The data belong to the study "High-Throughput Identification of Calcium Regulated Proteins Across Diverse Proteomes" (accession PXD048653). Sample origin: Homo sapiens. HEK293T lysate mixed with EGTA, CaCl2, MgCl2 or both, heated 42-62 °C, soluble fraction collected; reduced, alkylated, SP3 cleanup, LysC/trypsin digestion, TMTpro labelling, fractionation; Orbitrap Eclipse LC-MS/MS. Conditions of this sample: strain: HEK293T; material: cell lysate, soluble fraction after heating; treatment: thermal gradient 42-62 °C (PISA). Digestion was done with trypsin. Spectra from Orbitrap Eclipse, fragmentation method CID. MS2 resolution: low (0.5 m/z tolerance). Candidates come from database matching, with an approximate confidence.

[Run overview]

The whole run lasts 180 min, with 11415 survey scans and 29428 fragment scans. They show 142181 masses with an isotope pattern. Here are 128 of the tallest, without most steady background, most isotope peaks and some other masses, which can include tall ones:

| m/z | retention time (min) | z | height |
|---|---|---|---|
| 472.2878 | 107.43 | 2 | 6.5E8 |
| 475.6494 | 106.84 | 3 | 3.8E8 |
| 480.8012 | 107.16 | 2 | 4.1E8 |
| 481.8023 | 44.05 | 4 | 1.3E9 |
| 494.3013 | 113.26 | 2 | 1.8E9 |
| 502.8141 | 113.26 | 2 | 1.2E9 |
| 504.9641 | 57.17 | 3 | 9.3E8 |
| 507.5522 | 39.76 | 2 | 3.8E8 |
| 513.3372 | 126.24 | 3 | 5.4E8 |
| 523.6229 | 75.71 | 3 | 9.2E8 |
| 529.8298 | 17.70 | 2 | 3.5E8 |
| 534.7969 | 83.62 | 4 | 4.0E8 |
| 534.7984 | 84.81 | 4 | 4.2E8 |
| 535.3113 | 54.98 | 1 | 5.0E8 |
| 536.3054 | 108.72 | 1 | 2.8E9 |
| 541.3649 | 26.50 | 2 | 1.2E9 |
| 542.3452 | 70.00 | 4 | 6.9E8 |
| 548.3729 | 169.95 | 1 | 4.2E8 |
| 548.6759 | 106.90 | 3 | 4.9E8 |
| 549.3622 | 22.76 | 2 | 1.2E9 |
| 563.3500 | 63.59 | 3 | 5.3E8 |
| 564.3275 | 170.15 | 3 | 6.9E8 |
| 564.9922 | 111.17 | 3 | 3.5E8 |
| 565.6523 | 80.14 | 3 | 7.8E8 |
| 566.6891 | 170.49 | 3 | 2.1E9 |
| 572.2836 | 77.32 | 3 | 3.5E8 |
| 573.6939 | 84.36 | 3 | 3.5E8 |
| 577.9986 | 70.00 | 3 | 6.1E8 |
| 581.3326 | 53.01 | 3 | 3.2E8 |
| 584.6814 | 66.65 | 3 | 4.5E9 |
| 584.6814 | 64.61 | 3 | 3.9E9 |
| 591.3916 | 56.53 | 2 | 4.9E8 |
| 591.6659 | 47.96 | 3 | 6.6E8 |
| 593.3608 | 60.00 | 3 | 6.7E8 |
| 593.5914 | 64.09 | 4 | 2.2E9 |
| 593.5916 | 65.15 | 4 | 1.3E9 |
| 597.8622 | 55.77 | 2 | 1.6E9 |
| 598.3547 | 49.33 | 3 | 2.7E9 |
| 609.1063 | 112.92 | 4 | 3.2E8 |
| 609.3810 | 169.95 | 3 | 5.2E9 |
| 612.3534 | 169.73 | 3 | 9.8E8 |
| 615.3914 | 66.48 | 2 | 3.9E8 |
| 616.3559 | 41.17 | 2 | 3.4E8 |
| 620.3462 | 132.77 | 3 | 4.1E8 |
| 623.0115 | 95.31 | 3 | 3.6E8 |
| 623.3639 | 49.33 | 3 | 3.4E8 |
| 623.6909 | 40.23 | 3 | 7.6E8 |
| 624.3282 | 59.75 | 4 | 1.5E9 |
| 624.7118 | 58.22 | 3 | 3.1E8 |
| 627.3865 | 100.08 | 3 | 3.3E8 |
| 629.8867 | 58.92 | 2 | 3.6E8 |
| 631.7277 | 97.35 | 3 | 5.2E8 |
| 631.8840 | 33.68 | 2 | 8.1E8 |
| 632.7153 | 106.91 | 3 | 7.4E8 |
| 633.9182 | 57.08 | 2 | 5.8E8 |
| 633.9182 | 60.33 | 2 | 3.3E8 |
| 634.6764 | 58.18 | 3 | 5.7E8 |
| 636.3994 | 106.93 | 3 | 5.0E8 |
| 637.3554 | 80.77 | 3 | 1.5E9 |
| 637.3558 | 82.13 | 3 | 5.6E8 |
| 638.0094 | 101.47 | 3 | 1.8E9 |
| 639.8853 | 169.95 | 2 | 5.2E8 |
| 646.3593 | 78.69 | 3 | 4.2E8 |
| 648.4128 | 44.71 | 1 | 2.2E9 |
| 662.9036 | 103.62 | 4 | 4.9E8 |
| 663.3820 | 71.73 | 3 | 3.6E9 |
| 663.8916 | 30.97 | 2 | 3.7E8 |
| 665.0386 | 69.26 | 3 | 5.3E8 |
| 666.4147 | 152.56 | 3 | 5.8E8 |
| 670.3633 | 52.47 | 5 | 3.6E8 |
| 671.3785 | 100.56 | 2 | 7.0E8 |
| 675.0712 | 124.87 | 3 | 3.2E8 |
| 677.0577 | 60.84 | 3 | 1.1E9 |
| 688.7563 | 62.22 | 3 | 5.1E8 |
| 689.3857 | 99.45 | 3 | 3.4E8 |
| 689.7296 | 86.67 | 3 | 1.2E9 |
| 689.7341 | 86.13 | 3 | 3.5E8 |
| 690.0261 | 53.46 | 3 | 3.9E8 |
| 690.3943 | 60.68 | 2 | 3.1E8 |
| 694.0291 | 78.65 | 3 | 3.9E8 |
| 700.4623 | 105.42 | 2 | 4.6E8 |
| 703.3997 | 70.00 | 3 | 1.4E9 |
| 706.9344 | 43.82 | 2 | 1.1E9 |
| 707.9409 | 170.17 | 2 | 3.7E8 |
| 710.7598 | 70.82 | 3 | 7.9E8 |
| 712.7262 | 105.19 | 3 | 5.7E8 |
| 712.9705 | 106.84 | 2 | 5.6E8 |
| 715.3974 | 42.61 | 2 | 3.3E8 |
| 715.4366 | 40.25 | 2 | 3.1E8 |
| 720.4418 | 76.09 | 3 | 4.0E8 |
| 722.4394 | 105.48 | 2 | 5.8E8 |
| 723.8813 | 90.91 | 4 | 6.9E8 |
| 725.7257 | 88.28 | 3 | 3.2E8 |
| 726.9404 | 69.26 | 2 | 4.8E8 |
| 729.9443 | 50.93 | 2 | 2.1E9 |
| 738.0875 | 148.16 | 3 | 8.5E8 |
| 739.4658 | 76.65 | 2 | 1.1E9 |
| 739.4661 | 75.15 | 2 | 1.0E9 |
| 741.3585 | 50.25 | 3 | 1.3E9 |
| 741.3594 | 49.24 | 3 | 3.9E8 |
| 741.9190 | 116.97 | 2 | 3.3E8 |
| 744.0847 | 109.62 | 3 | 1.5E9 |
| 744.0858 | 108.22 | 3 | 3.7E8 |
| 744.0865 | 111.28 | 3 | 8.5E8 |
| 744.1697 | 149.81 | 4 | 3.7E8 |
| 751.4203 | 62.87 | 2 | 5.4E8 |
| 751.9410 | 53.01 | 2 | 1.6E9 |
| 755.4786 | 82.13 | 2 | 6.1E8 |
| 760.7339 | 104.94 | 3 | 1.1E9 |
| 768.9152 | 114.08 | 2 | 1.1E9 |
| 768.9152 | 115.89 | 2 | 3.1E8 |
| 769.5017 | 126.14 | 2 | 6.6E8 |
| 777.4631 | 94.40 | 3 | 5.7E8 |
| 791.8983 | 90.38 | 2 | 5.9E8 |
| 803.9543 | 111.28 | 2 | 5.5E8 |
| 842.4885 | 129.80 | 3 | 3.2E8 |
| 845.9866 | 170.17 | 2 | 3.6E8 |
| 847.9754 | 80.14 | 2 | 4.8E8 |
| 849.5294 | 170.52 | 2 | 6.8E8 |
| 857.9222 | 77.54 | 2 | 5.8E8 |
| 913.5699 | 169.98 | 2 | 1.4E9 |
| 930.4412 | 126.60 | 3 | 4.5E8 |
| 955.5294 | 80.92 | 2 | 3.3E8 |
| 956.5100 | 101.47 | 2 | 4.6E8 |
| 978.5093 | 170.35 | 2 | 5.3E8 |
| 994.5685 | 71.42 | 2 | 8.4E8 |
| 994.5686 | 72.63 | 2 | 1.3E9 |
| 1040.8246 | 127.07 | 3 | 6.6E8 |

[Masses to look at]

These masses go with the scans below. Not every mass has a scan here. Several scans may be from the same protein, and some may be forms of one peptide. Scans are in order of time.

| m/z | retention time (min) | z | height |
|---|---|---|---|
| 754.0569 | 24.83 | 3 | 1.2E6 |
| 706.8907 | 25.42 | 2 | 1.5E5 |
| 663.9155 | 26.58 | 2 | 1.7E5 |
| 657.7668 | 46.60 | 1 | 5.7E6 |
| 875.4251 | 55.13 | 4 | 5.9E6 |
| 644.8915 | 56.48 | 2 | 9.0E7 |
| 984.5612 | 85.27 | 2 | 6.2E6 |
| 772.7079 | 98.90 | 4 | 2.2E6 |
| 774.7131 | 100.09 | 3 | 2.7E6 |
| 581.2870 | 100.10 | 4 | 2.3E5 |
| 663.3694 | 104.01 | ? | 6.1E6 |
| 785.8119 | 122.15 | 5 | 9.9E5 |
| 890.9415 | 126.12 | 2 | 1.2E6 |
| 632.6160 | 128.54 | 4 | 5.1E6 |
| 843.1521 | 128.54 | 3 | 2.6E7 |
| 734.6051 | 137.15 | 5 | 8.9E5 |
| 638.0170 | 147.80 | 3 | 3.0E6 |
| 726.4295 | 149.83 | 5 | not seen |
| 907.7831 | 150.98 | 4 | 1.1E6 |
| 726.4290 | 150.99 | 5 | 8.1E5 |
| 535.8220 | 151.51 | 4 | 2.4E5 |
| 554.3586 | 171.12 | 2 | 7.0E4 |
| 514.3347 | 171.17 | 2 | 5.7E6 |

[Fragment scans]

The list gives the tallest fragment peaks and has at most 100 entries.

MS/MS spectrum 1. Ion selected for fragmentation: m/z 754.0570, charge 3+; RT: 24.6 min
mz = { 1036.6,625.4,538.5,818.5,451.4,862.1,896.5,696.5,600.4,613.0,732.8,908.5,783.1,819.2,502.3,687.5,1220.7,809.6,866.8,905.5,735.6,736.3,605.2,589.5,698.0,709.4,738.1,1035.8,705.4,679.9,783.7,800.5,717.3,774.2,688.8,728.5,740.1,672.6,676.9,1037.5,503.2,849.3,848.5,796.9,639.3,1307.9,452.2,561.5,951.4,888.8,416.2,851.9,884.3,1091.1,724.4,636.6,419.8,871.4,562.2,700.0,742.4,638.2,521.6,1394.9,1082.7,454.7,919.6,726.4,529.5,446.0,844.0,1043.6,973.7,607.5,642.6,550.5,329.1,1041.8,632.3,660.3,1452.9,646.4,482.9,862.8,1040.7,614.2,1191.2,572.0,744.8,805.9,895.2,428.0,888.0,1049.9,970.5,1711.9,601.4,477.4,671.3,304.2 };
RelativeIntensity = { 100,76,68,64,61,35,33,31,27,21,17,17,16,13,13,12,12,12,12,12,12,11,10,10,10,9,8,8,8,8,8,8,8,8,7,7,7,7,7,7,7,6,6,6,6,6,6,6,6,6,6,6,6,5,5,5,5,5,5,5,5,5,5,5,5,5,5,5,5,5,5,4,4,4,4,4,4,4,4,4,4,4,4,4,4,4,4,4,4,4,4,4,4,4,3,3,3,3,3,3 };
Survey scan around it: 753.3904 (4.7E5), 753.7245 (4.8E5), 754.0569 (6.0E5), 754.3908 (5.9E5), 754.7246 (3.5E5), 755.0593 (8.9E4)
Matches:
1) (tmtpro)-TN(deam)GDSQQPSSSGLASSK(tmtpro)	likely
2) (tmtpro)-TNGDSQ(deam)QPSSSGLASSK(tmtpro)	unlikely
These differ only in where the modification sits.
Source protein: Nuclear pore complex protein Nup50 (NUP50, Q9UKX7)
Peak identities (best match): 451.4 y1, 538.5 y2, 625.4 y3, 696.5 y4, 809.6 y5, 866.8 y6, 1040.7 y8, 613.0 y10^2, 676.9 y11^2, 908.5 b6, 1036.6 b7, 1220.7 b9, 698.0 b11^2, 726.4 b12^2, 783.1 b13^2, 818.5 b14^2, 862.1 b15^2, 905.5 b16^2, 607.5 y3-H2O, 561.5 b3-NH3, 896.5 b16-H2O^2, 550.5 a3, 1037.5 b7+i

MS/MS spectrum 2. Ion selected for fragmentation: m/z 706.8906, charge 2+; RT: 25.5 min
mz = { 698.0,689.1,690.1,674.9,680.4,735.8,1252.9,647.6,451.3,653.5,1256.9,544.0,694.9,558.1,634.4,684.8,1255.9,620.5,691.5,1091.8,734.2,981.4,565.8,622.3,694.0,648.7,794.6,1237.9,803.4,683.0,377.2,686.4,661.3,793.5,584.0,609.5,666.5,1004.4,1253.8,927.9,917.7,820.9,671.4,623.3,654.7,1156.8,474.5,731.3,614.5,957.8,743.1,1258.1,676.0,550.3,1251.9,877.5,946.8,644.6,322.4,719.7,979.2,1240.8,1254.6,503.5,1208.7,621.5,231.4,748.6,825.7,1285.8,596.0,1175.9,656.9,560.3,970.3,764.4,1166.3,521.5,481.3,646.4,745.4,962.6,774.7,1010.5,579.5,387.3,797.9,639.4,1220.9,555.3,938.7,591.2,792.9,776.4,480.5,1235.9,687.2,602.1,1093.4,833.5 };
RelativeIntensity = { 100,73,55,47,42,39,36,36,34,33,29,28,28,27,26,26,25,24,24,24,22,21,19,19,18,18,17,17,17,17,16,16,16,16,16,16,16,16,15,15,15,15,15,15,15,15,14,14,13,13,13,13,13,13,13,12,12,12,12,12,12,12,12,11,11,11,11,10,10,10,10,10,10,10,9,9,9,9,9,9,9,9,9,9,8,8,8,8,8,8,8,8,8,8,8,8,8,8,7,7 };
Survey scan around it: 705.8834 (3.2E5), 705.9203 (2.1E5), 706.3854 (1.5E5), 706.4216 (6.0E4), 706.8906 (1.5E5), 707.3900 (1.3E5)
Matches: unknown

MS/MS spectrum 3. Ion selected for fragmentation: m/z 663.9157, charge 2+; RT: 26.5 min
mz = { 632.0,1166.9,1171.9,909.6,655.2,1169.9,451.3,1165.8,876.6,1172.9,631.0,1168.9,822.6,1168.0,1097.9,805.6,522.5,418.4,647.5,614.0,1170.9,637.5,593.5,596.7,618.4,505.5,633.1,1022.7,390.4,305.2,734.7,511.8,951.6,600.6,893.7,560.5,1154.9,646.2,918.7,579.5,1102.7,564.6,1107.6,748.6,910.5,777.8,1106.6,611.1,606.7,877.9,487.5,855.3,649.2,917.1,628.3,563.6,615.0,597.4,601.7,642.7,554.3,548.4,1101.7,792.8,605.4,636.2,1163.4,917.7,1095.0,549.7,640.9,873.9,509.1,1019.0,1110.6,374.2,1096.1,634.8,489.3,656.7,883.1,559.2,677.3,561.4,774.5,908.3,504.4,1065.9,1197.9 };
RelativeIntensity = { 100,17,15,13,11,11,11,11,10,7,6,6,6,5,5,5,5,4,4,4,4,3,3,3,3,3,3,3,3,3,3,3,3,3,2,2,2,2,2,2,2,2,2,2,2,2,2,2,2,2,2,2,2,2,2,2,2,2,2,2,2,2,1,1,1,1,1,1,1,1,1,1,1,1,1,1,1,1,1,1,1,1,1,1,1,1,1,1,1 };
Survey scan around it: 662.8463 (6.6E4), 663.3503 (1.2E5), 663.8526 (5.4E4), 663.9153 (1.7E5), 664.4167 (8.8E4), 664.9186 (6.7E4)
Matches:
1) (tmtpro)-LSTQAAK(tmtpro)	probable
Source protein: LysM and putative peptidoglycan-binding domain-containing protein 2 (LYSMD2, Q8IV50)
Peak identities: 451.3 y1, 522.5 y2, 593.5 y3, 822.6 y5, 909.6 y6, 418.4 b1, 876.6 b6, 390.4 a1, 655.2 precursor-H2O^2, 910.5 y6+i

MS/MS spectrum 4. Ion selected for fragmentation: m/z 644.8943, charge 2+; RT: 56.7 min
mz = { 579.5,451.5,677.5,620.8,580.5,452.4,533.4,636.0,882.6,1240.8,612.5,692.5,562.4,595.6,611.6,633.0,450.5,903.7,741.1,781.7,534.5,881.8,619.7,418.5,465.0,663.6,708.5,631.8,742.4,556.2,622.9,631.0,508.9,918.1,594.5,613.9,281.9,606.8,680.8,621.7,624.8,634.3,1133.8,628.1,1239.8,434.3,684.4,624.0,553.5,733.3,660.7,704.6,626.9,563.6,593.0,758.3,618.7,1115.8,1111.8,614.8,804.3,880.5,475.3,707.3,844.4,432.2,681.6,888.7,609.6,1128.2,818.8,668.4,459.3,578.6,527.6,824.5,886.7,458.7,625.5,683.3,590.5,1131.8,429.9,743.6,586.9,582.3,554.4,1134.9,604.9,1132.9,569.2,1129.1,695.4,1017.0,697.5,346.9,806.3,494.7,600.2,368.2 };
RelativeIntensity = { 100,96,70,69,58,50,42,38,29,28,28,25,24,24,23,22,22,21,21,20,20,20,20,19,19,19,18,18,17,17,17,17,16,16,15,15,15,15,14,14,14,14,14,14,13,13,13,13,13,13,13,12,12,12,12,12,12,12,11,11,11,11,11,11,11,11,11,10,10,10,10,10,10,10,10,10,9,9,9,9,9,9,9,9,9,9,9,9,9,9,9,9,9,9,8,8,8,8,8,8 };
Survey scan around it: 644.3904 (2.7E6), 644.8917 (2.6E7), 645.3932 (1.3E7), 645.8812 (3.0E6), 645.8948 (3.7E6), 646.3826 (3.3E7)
Matches: no peptide assigned

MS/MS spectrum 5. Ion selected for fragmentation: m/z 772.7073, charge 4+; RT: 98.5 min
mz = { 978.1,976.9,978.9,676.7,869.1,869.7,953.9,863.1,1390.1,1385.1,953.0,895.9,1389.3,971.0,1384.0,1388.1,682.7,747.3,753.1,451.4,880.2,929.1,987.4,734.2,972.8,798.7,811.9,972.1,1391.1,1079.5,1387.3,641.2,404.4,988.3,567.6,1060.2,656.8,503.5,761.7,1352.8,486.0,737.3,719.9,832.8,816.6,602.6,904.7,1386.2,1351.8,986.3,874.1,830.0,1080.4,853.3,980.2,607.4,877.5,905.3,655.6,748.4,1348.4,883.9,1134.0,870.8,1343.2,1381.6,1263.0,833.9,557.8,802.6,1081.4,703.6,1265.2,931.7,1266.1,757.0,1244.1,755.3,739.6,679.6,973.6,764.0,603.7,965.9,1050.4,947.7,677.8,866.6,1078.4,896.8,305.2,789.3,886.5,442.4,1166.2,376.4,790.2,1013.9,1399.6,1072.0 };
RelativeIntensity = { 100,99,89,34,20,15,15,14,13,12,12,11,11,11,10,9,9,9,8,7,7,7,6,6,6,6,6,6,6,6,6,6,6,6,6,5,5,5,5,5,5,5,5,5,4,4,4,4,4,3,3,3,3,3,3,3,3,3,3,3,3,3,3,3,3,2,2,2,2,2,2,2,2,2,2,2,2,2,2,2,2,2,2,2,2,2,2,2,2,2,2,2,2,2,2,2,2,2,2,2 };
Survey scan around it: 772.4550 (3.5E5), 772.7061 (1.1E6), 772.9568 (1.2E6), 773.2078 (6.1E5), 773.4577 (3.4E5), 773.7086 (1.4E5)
Matches:
1) (tmtpro)-VVVTEVK(tmtpro)EEDAFYSK(tmtpro)K(tmtpro)	confident
Source protein: Nuclear pore complex protein Nup50 (NUP50, Q9UKX7)
Peak identities: 451.4 y1, 1351.8 y6, 676.7 y6^2, 863.1 y9^2, 753.1 y11^3, 503.5 b2, 602.6 b3, 703.6 b4, 682.7 b7^2, 747.3 b8^2, 869.1 b10^2, 904.7 b11^2, 978.1 b12^2, 895.9 y15^3 or b11-H2O^2, 603.7 b3+i

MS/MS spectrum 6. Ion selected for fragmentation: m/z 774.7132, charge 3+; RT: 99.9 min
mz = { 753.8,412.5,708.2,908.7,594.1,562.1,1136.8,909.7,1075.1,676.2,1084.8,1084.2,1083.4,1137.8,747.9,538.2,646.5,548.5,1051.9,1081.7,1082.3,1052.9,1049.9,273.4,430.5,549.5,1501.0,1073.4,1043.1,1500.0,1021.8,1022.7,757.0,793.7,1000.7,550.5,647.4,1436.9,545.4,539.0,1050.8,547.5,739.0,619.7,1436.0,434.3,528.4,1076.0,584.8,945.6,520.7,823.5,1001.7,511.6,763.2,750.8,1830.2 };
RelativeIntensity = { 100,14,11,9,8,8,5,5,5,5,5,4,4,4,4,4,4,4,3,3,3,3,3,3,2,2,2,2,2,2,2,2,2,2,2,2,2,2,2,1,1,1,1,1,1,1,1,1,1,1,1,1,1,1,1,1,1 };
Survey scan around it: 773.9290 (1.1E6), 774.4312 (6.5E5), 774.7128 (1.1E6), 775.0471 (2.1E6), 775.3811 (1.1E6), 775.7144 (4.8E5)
Matches:
1) (tmtpro)-ELVFDIDM(ox)TDYDDVRR	confident
Source protein: DNA primase small subunit (PRIM1, P49642)
Peak identities: 430.5 y3, 273.4 y4^2, 594.1 y9^2, 708.2 y11^2, 646.5 b3, 793.7 b4, 908.7 b5, 1021.8 b6, 1136.8 b7, 1500.0 b10, 412.5 y3-H2O or y6^2, 647.4 b3+i, 909.7 b5+i, 1137.8 b7+i, 1501.0 b10+i

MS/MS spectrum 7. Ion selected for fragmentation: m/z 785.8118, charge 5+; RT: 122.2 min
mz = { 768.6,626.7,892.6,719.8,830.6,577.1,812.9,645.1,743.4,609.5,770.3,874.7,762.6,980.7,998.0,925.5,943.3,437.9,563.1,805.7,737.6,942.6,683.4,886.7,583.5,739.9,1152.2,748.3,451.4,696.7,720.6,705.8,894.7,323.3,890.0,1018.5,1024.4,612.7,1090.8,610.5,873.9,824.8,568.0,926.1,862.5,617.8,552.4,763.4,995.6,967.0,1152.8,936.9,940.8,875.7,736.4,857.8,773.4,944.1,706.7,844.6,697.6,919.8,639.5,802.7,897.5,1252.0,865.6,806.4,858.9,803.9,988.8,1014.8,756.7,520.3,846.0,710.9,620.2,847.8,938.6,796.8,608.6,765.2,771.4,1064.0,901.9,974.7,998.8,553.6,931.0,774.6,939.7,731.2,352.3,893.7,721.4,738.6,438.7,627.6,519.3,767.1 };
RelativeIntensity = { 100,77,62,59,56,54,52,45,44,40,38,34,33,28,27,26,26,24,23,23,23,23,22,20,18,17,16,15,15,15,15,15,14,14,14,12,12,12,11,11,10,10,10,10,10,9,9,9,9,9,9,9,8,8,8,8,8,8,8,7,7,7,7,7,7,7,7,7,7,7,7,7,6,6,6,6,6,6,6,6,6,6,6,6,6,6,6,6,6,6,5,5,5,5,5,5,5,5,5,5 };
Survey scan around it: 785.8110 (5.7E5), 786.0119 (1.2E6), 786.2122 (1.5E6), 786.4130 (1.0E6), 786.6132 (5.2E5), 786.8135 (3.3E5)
Matches:
1) (tmtpro)-VDHQ(deam)TGPIVWGEPGTNGQHAFYQLIHQGTK(tmtpro)	possible
2) (tmtpro)-VDHQTGPIVWGEPGTN(deam)GQHAFYQLIHQGTK(tmtpro)	unlikely
3) (tmtpro)-VDHQTGPIVWGEPGTNGQHAFYQLIHQ(deam)GTK(tmtpro)	unlikely
These differ only in where the modification sits.
Source protein: Glucose-6-phosphate isomerase (GPI, P06744), if the peptide is right
Peak identities (best match): 451.4 y1, 552.4 y2, 609.5 y3, 737.6 y4, 874.7 y5, 437.9 y5^2, 696.7 y9^2, 770.3 y10^2, 805.7 y11^2, 886.7 b5, 812.9 b12^2, 940.8 b15^2, 998.0 b16^2, 610.5 y3+i, 738.6 y4+i, 875.7 y5+i

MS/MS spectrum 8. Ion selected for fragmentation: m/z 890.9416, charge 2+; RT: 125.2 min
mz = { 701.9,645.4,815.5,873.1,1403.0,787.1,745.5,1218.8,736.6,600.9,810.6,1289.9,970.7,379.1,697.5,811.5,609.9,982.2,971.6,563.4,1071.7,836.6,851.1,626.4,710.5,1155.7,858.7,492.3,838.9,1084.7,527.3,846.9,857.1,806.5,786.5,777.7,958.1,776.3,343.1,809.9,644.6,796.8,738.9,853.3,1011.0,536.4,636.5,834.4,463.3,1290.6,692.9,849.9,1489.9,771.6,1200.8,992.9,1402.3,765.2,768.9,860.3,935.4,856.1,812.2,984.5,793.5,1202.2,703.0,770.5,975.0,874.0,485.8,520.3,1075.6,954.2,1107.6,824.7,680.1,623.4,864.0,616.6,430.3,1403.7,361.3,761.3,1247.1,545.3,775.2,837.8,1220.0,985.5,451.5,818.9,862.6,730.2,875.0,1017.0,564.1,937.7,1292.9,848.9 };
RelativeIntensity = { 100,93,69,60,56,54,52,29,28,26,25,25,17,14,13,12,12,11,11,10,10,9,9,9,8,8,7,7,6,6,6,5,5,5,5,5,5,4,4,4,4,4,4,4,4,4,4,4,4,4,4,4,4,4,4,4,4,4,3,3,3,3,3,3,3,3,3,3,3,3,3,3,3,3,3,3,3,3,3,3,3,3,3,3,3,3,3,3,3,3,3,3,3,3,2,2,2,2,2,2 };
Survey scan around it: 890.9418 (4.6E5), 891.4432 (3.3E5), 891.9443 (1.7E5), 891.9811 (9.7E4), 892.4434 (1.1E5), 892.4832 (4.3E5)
Matches:
1) (tmtpro)-SAYALC(cam)TFALSTGD	confident
Source protein: Inosine triphosphate pyrophosphatase (ITPA, Q9BY32)
Peak identities: 379.1 y4, 492.3 y5, 563.4 y6, 710.5 y7, 1084.7 y10, 1155.7 y11, 463.3 b2, 626.4 b3, 697.5 b4, 810.6 b5, 970.7 b6, 1071.7 b7, 1218.8 b8, 1289.9 b9, 1403.0 b10, 1489.9 b11, 361.3 y4-H2O, 1200.8 b8-H2O, 1220.0 b8+i

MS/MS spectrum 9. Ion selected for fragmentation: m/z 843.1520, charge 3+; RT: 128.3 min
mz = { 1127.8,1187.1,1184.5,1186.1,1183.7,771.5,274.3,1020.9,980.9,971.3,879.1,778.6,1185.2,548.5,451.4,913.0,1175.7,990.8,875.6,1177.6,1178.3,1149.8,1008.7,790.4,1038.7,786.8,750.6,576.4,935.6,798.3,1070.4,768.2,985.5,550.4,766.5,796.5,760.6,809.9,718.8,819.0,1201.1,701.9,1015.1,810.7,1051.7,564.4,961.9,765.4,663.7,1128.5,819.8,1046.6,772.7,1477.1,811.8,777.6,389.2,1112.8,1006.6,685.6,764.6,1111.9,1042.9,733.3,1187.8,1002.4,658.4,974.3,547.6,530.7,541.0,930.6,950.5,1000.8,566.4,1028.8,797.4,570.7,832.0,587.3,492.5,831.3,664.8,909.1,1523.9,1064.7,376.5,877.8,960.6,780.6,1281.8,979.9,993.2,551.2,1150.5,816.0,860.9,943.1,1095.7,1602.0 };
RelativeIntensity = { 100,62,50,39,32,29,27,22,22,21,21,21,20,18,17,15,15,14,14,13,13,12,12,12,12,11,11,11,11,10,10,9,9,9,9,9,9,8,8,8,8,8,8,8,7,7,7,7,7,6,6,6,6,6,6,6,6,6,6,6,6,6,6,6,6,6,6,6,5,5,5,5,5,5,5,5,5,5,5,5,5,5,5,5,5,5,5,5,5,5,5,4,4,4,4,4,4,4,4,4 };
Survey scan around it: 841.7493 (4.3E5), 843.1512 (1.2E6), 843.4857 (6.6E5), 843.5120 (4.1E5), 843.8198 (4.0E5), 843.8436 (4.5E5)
Matches:
1) (tmtpro)-TGISDVFAK(tmtpro)NDLAVVDVR	confident
Source protein: Nucleolin (NCL, P19338)
Peak identities: 274.3 y2, 389.2 y3, 587.3 y5, 658.4 y6, 771.5 y7, 875.6 y13^2, 576.4 b3, 778.6 b5, 877.8 b6, 1095.7 b8, 764.6 b9^2, 879.1 b11^2, 935.6 b12^2, 971.3 b13^2, 1020.9 b14^2, 1070.4 b15^2, 1127.8 b16^2, 1177.6 b17^2, 760.6 b5-H2O, 1006.6 b7-H2O, 548.5 a3 or b8^2, 772.7 y7+i

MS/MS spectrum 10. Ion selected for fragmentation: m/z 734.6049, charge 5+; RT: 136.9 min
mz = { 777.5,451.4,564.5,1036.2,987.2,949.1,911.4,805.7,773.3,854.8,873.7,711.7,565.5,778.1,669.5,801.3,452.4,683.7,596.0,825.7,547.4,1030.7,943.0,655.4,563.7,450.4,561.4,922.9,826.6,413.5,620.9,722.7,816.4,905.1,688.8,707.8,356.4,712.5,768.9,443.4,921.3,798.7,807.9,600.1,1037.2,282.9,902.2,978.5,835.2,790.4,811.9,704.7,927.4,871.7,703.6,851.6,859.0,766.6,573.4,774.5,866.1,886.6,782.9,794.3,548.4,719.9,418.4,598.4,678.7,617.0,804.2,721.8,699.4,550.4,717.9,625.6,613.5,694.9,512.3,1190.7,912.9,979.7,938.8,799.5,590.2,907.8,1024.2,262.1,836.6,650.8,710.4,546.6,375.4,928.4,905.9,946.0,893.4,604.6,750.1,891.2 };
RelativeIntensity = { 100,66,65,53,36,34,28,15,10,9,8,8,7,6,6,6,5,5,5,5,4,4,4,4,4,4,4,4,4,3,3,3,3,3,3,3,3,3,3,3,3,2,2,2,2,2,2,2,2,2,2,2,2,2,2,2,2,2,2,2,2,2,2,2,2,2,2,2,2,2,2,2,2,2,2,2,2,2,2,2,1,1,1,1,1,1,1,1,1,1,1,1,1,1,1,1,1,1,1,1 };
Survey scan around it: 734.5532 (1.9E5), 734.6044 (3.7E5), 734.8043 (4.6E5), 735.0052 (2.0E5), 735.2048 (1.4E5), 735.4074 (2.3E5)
Matches: unknown

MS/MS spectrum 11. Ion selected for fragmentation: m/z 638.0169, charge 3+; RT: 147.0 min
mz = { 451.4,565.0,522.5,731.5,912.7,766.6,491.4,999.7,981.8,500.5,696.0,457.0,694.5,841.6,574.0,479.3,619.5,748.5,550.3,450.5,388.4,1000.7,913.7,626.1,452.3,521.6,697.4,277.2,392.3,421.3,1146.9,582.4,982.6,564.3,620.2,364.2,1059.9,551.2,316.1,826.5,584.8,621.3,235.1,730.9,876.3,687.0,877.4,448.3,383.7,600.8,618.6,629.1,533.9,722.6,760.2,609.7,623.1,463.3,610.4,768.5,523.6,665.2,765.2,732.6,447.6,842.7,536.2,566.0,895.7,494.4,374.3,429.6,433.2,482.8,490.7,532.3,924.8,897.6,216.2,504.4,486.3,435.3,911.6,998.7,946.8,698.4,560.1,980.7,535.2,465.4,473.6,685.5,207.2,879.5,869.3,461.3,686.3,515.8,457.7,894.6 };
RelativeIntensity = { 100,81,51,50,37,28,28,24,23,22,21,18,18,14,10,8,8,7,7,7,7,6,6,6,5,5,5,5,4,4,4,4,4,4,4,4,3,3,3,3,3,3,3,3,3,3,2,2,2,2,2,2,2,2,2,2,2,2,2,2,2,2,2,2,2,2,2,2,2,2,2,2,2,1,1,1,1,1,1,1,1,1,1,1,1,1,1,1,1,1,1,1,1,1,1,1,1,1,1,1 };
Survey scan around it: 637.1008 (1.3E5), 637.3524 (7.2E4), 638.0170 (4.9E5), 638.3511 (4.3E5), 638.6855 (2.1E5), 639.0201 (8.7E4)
Matches:
1) (tmtpro)-FIEFASFEDAK(tmtpro)	confident
Source protein: Nucleolin (NCL, P19338)
Peak identities: 451.4 y1, 522.5 y2, 766.6 y4, 694.5 b3, 841.6 b4, 912.7 b5, 457.0 b5^2, 999.7 b6, 500.5 b6^2, 1146.9 b7, 574.0 b7^2, 696.0 b9^2, 619.5 y3-H2O, 748.5 y4-H2O, 491.4 b6-H2O^2, 565.0 b7-H2O^2, 687.0 b9-H2O^2, 523.6 y2+i, 842.7 b4+i

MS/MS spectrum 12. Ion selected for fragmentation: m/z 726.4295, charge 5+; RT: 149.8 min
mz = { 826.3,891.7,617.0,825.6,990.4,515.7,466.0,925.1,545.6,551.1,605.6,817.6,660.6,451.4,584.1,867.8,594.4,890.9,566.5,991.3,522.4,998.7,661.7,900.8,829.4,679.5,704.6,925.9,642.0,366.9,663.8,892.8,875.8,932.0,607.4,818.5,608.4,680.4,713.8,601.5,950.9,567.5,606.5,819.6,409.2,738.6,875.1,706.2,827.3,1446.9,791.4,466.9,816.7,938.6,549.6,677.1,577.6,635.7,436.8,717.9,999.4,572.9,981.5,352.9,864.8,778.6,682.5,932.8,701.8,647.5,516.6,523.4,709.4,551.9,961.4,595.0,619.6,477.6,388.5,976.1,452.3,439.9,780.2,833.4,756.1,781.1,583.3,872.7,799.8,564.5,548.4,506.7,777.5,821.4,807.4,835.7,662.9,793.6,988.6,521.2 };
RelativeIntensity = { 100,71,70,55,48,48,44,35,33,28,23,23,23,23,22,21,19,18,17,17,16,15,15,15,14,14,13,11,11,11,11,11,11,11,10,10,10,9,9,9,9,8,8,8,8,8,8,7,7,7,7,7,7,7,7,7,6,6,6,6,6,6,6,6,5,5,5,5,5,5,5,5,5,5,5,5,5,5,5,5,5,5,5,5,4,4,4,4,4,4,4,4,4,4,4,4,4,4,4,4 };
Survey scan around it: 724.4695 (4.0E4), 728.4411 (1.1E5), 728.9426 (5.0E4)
Matches:
1) (tmtpro)-SNTPILVDGK(tmtpro)DVMPEVNK(tmtpro)VLDK(tmtpro)	confident
Source protein: Glucose-6-phosphate isomerase (GPI, P06744)
Peak identities: 451.4 y1, 566.5 y2, 679.5 y3, 778.6 y4, 825.6 y9^2, 607.4 b3, 704.6 b4, 466.0 b6^2, 515.7 b7^2, 875.1 b11^2, 990.4 b13^2, 817.6 b5 or b10^2, 452.3 y1+i, 567.5 y2+i

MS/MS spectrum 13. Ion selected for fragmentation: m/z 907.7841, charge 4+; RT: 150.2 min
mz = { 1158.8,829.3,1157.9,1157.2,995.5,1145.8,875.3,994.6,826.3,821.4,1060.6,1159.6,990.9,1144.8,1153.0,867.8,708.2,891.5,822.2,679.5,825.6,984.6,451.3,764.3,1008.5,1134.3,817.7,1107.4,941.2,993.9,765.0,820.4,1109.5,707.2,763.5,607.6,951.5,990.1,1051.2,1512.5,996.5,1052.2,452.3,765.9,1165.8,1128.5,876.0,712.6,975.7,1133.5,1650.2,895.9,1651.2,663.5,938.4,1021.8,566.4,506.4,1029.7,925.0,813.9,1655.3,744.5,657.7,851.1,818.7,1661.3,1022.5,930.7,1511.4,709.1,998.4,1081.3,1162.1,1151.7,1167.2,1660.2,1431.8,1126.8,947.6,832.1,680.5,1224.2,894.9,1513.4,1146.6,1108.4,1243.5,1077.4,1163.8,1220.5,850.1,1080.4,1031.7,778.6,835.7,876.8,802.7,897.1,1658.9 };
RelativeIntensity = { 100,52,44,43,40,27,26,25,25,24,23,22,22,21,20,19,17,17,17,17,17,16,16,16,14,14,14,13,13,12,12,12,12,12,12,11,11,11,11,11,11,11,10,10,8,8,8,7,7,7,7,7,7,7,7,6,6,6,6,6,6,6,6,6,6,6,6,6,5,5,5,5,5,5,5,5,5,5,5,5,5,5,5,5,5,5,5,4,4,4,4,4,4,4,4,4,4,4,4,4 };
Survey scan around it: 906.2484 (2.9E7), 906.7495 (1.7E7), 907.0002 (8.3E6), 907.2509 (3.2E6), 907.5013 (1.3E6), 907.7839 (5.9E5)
The same neutral mass as scan 12, in a different charge state and at about the same time. Shared peaks include scan 12's b3, b11^2, b13^2, y1, y2, y3, y4 and y9^2.
Matches:
1) (tmtpro)-SNTPILVDGK(tmtpro)DVMPEVNK(tmtpro)VLDK(tmtpro)	confident
Source protein: Glucose-6-phosphate isomerase (GPI, P06744)
Peak identities: 451.3 y1, 566.4 y2, 679.5 y3, 778.6 y4, 1650.2 y9, 825.6 y9^2, 829.3 y14^3, 1511.4 y19^2, 506.4 b2, 607.6 b3, 930.7 b6, 1029.7 b7, 1144.8 b8, 875.3 b11^2, 990.1 b13^2, 1153.0 b16^2, 1126.8 b8-H2O, 817.7 b10^2 or b5, 680.5 y3+i, 1651.2 y9+i

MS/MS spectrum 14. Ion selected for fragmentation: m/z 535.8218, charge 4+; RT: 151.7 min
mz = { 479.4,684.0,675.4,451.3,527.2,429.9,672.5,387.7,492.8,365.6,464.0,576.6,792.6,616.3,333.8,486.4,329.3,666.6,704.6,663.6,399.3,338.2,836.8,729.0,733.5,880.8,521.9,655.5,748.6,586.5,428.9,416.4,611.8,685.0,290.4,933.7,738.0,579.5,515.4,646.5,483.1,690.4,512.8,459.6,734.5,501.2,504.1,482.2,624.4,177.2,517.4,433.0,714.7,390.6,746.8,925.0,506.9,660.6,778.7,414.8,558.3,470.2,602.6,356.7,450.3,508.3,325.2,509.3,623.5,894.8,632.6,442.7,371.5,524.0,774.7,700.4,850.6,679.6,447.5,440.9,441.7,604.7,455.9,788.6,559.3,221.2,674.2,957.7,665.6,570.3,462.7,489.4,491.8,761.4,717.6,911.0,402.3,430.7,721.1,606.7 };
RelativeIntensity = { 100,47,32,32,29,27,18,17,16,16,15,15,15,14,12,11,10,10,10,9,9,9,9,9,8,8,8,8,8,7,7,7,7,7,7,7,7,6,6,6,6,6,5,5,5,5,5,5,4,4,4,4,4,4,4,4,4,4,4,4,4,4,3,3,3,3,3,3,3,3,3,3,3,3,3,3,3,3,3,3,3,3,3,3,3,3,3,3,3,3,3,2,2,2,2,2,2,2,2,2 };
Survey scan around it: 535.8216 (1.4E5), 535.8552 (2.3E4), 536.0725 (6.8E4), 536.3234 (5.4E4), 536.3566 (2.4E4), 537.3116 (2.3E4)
Matches:
1) (tmtpro)-VLSAVGSAQLLMSQK(tmtpro)	confident
Source protein: Disks large-associated protein 4 (DLGAP4, Q9Y2H0)
Peak identities: 451.3 y1, 579.5 y2, 666.6 y3, 333.8 y3^2, 399.3 y4^2, 576.6 y7^2, 684.0 y10^2, 733.5 y11^2, 517.4 b2, 675.4 b4, 338.2 b4^2, 616.3 b10^2, 672.5 b11^2, 486.4 b8-H2O^2, 663.6 b11-H2O^2, 729.0 b12-H2O^2, 836.8 b14-H2O^2

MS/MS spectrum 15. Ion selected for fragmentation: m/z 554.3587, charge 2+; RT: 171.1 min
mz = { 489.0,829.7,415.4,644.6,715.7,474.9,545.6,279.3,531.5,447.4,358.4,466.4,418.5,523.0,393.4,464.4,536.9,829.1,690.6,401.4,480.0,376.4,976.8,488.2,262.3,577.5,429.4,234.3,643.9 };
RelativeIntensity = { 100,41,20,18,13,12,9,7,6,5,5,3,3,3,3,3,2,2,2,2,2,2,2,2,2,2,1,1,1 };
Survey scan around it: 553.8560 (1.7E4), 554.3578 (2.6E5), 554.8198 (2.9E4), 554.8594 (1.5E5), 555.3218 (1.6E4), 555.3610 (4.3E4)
Matches:
1) (tmtpro)-ILLANFL	confident
Source protein: Glucose-6-phosphate isomerase (GPI, P06744)
Peak identities: 279.3 y2, 393.4 y3, 464.4 y4, 418.5 b1, 531.5 b2, 644.6 b3, 715.7 b4, 829.7 b5, 976.8 b6, 447.4 y4-NH3, 545.6 precursor-H2O^2

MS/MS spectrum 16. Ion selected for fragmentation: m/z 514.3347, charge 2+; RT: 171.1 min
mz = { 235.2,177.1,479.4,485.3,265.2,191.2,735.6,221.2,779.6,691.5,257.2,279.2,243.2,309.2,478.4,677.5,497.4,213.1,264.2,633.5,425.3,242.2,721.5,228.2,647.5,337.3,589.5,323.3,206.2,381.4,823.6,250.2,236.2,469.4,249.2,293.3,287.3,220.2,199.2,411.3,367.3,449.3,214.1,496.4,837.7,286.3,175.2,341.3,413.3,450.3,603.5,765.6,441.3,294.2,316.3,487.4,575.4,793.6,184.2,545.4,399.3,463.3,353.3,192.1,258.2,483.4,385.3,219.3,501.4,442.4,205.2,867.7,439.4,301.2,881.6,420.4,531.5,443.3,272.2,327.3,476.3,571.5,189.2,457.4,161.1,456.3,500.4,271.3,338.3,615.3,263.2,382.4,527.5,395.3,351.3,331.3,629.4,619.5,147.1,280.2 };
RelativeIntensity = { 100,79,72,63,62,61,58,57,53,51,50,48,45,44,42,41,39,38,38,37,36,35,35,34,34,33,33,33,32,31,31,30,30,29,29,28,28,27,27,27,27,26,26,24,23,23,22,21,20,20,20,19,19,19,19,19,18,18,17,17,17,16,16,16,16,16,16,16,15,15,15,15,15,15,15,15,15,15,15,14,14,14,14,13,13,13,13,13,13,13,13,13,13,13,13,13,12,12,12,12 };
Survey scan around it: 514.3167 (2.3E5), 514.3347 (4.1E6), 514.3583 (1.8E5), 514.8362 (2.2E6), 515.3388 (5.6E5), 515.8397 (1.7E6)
Matches: unassigned

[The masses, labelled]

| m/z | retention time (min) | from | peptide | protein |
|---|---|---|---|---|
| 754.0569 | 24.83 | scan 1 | (tmtpro)-TN(deam)GDSQQPSSSGLASSK(tmtpro) (site uncertain) | NUP50 |
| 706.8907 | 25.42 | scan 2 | unknown | - |
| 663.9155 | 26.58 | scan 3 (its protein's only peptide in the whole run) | (tmtpro)-LSTQAAK(tmtpro) | LYSMD2 (rests on one peptide) |
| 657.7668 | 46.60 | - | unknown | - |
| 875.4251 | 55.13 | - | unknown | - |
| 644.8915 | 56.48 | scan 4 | unknown | - |
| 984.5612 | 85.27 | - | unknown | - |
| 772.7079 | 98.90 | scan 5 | (tmtpro)-VVVTEVK(tmtpro)EEDAFYSK(tmtpro)K(tmtpro) | NUP50 |
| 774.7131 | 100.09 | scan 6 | (tmtpro)-ELVFDIDM(ox)TDYDDVRR | PRIM1 |
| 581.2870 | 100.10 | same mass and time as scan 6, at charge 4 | (tmtpro)-ELVFDIDM(ox)TDYDDVRR | PRIM1 |
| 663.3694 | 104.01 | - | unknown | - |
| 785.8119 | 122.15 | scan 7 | (tmtpro)-VDHQ(deam)TGPIVWGEPGTNGQHAFYQLIHQGTK(tmtpro) (only a guess) | GPI, if the peptide is right |
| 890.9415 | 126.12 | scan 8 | (tmtpro)-SAYALC(cam)TFALSTGD | ITPA |
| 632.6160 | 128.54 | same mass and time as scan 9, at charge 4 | (tmtpro)-TGISDVFAK(tmtpro)NDLAVVDVR | NCL |
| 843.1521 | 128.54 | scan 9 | (tmtpro)-TGISDVFAK(tmtpro)NDLAVVDVR | NCL |
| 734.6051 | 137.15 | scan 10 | unknown | - |
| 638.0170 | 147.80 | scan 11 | (tmtpro)-FIEFASFEDAK(tmtpro) | NCL |
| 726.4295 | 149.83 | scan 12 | (tmtpro)-SNTPILVDGK(tmtpro)DVMPEVNK(tmtpro)VLDK(tmtpro) | GPI |
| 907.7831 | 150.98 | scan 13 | (tmtpro)-SNTPILVDGK(tmtpro)DVMPEVNK(tmtpro)VLDK(tmtpro) | GPI |
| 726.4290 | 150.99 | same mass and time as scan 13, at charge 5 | (tmtpro)-SNTPILVDGK(tmtpro)DVMPEVNK(tmtpro)VLDK(tmtpro) | GPI |
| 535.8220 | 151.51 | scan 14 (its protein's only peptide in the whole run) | (tmtpro)-VLSAVGSAQLLMSQK(tmtpro) | DLGAP4 (rests on one peptide) |
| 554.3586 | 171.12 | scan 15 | (tmtpro)-ILLANFL | GPI |
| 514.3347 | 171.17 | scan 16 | unknown | - |

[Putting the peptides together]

- Scans 1 and 5: 2 peptides of Nuclear pore complex protein Nup50 (NUP50, Q9UKX7). These scans cover residues 133-149 and 347-362 of its 468 residues.
- Scans 9 and 11: 2 peptides of Nucleolin (NCL, P19338). These scans cover residues 325-342 and 527-537 of its 710 residues.
- Scans 12, 13 and 15: 2 peptides of Glucose-6-phosphate isomerase (GPI, P06744). These scans cover residues 107-128 and 424-430 of its 558 residues. Scan 7 may belong here too.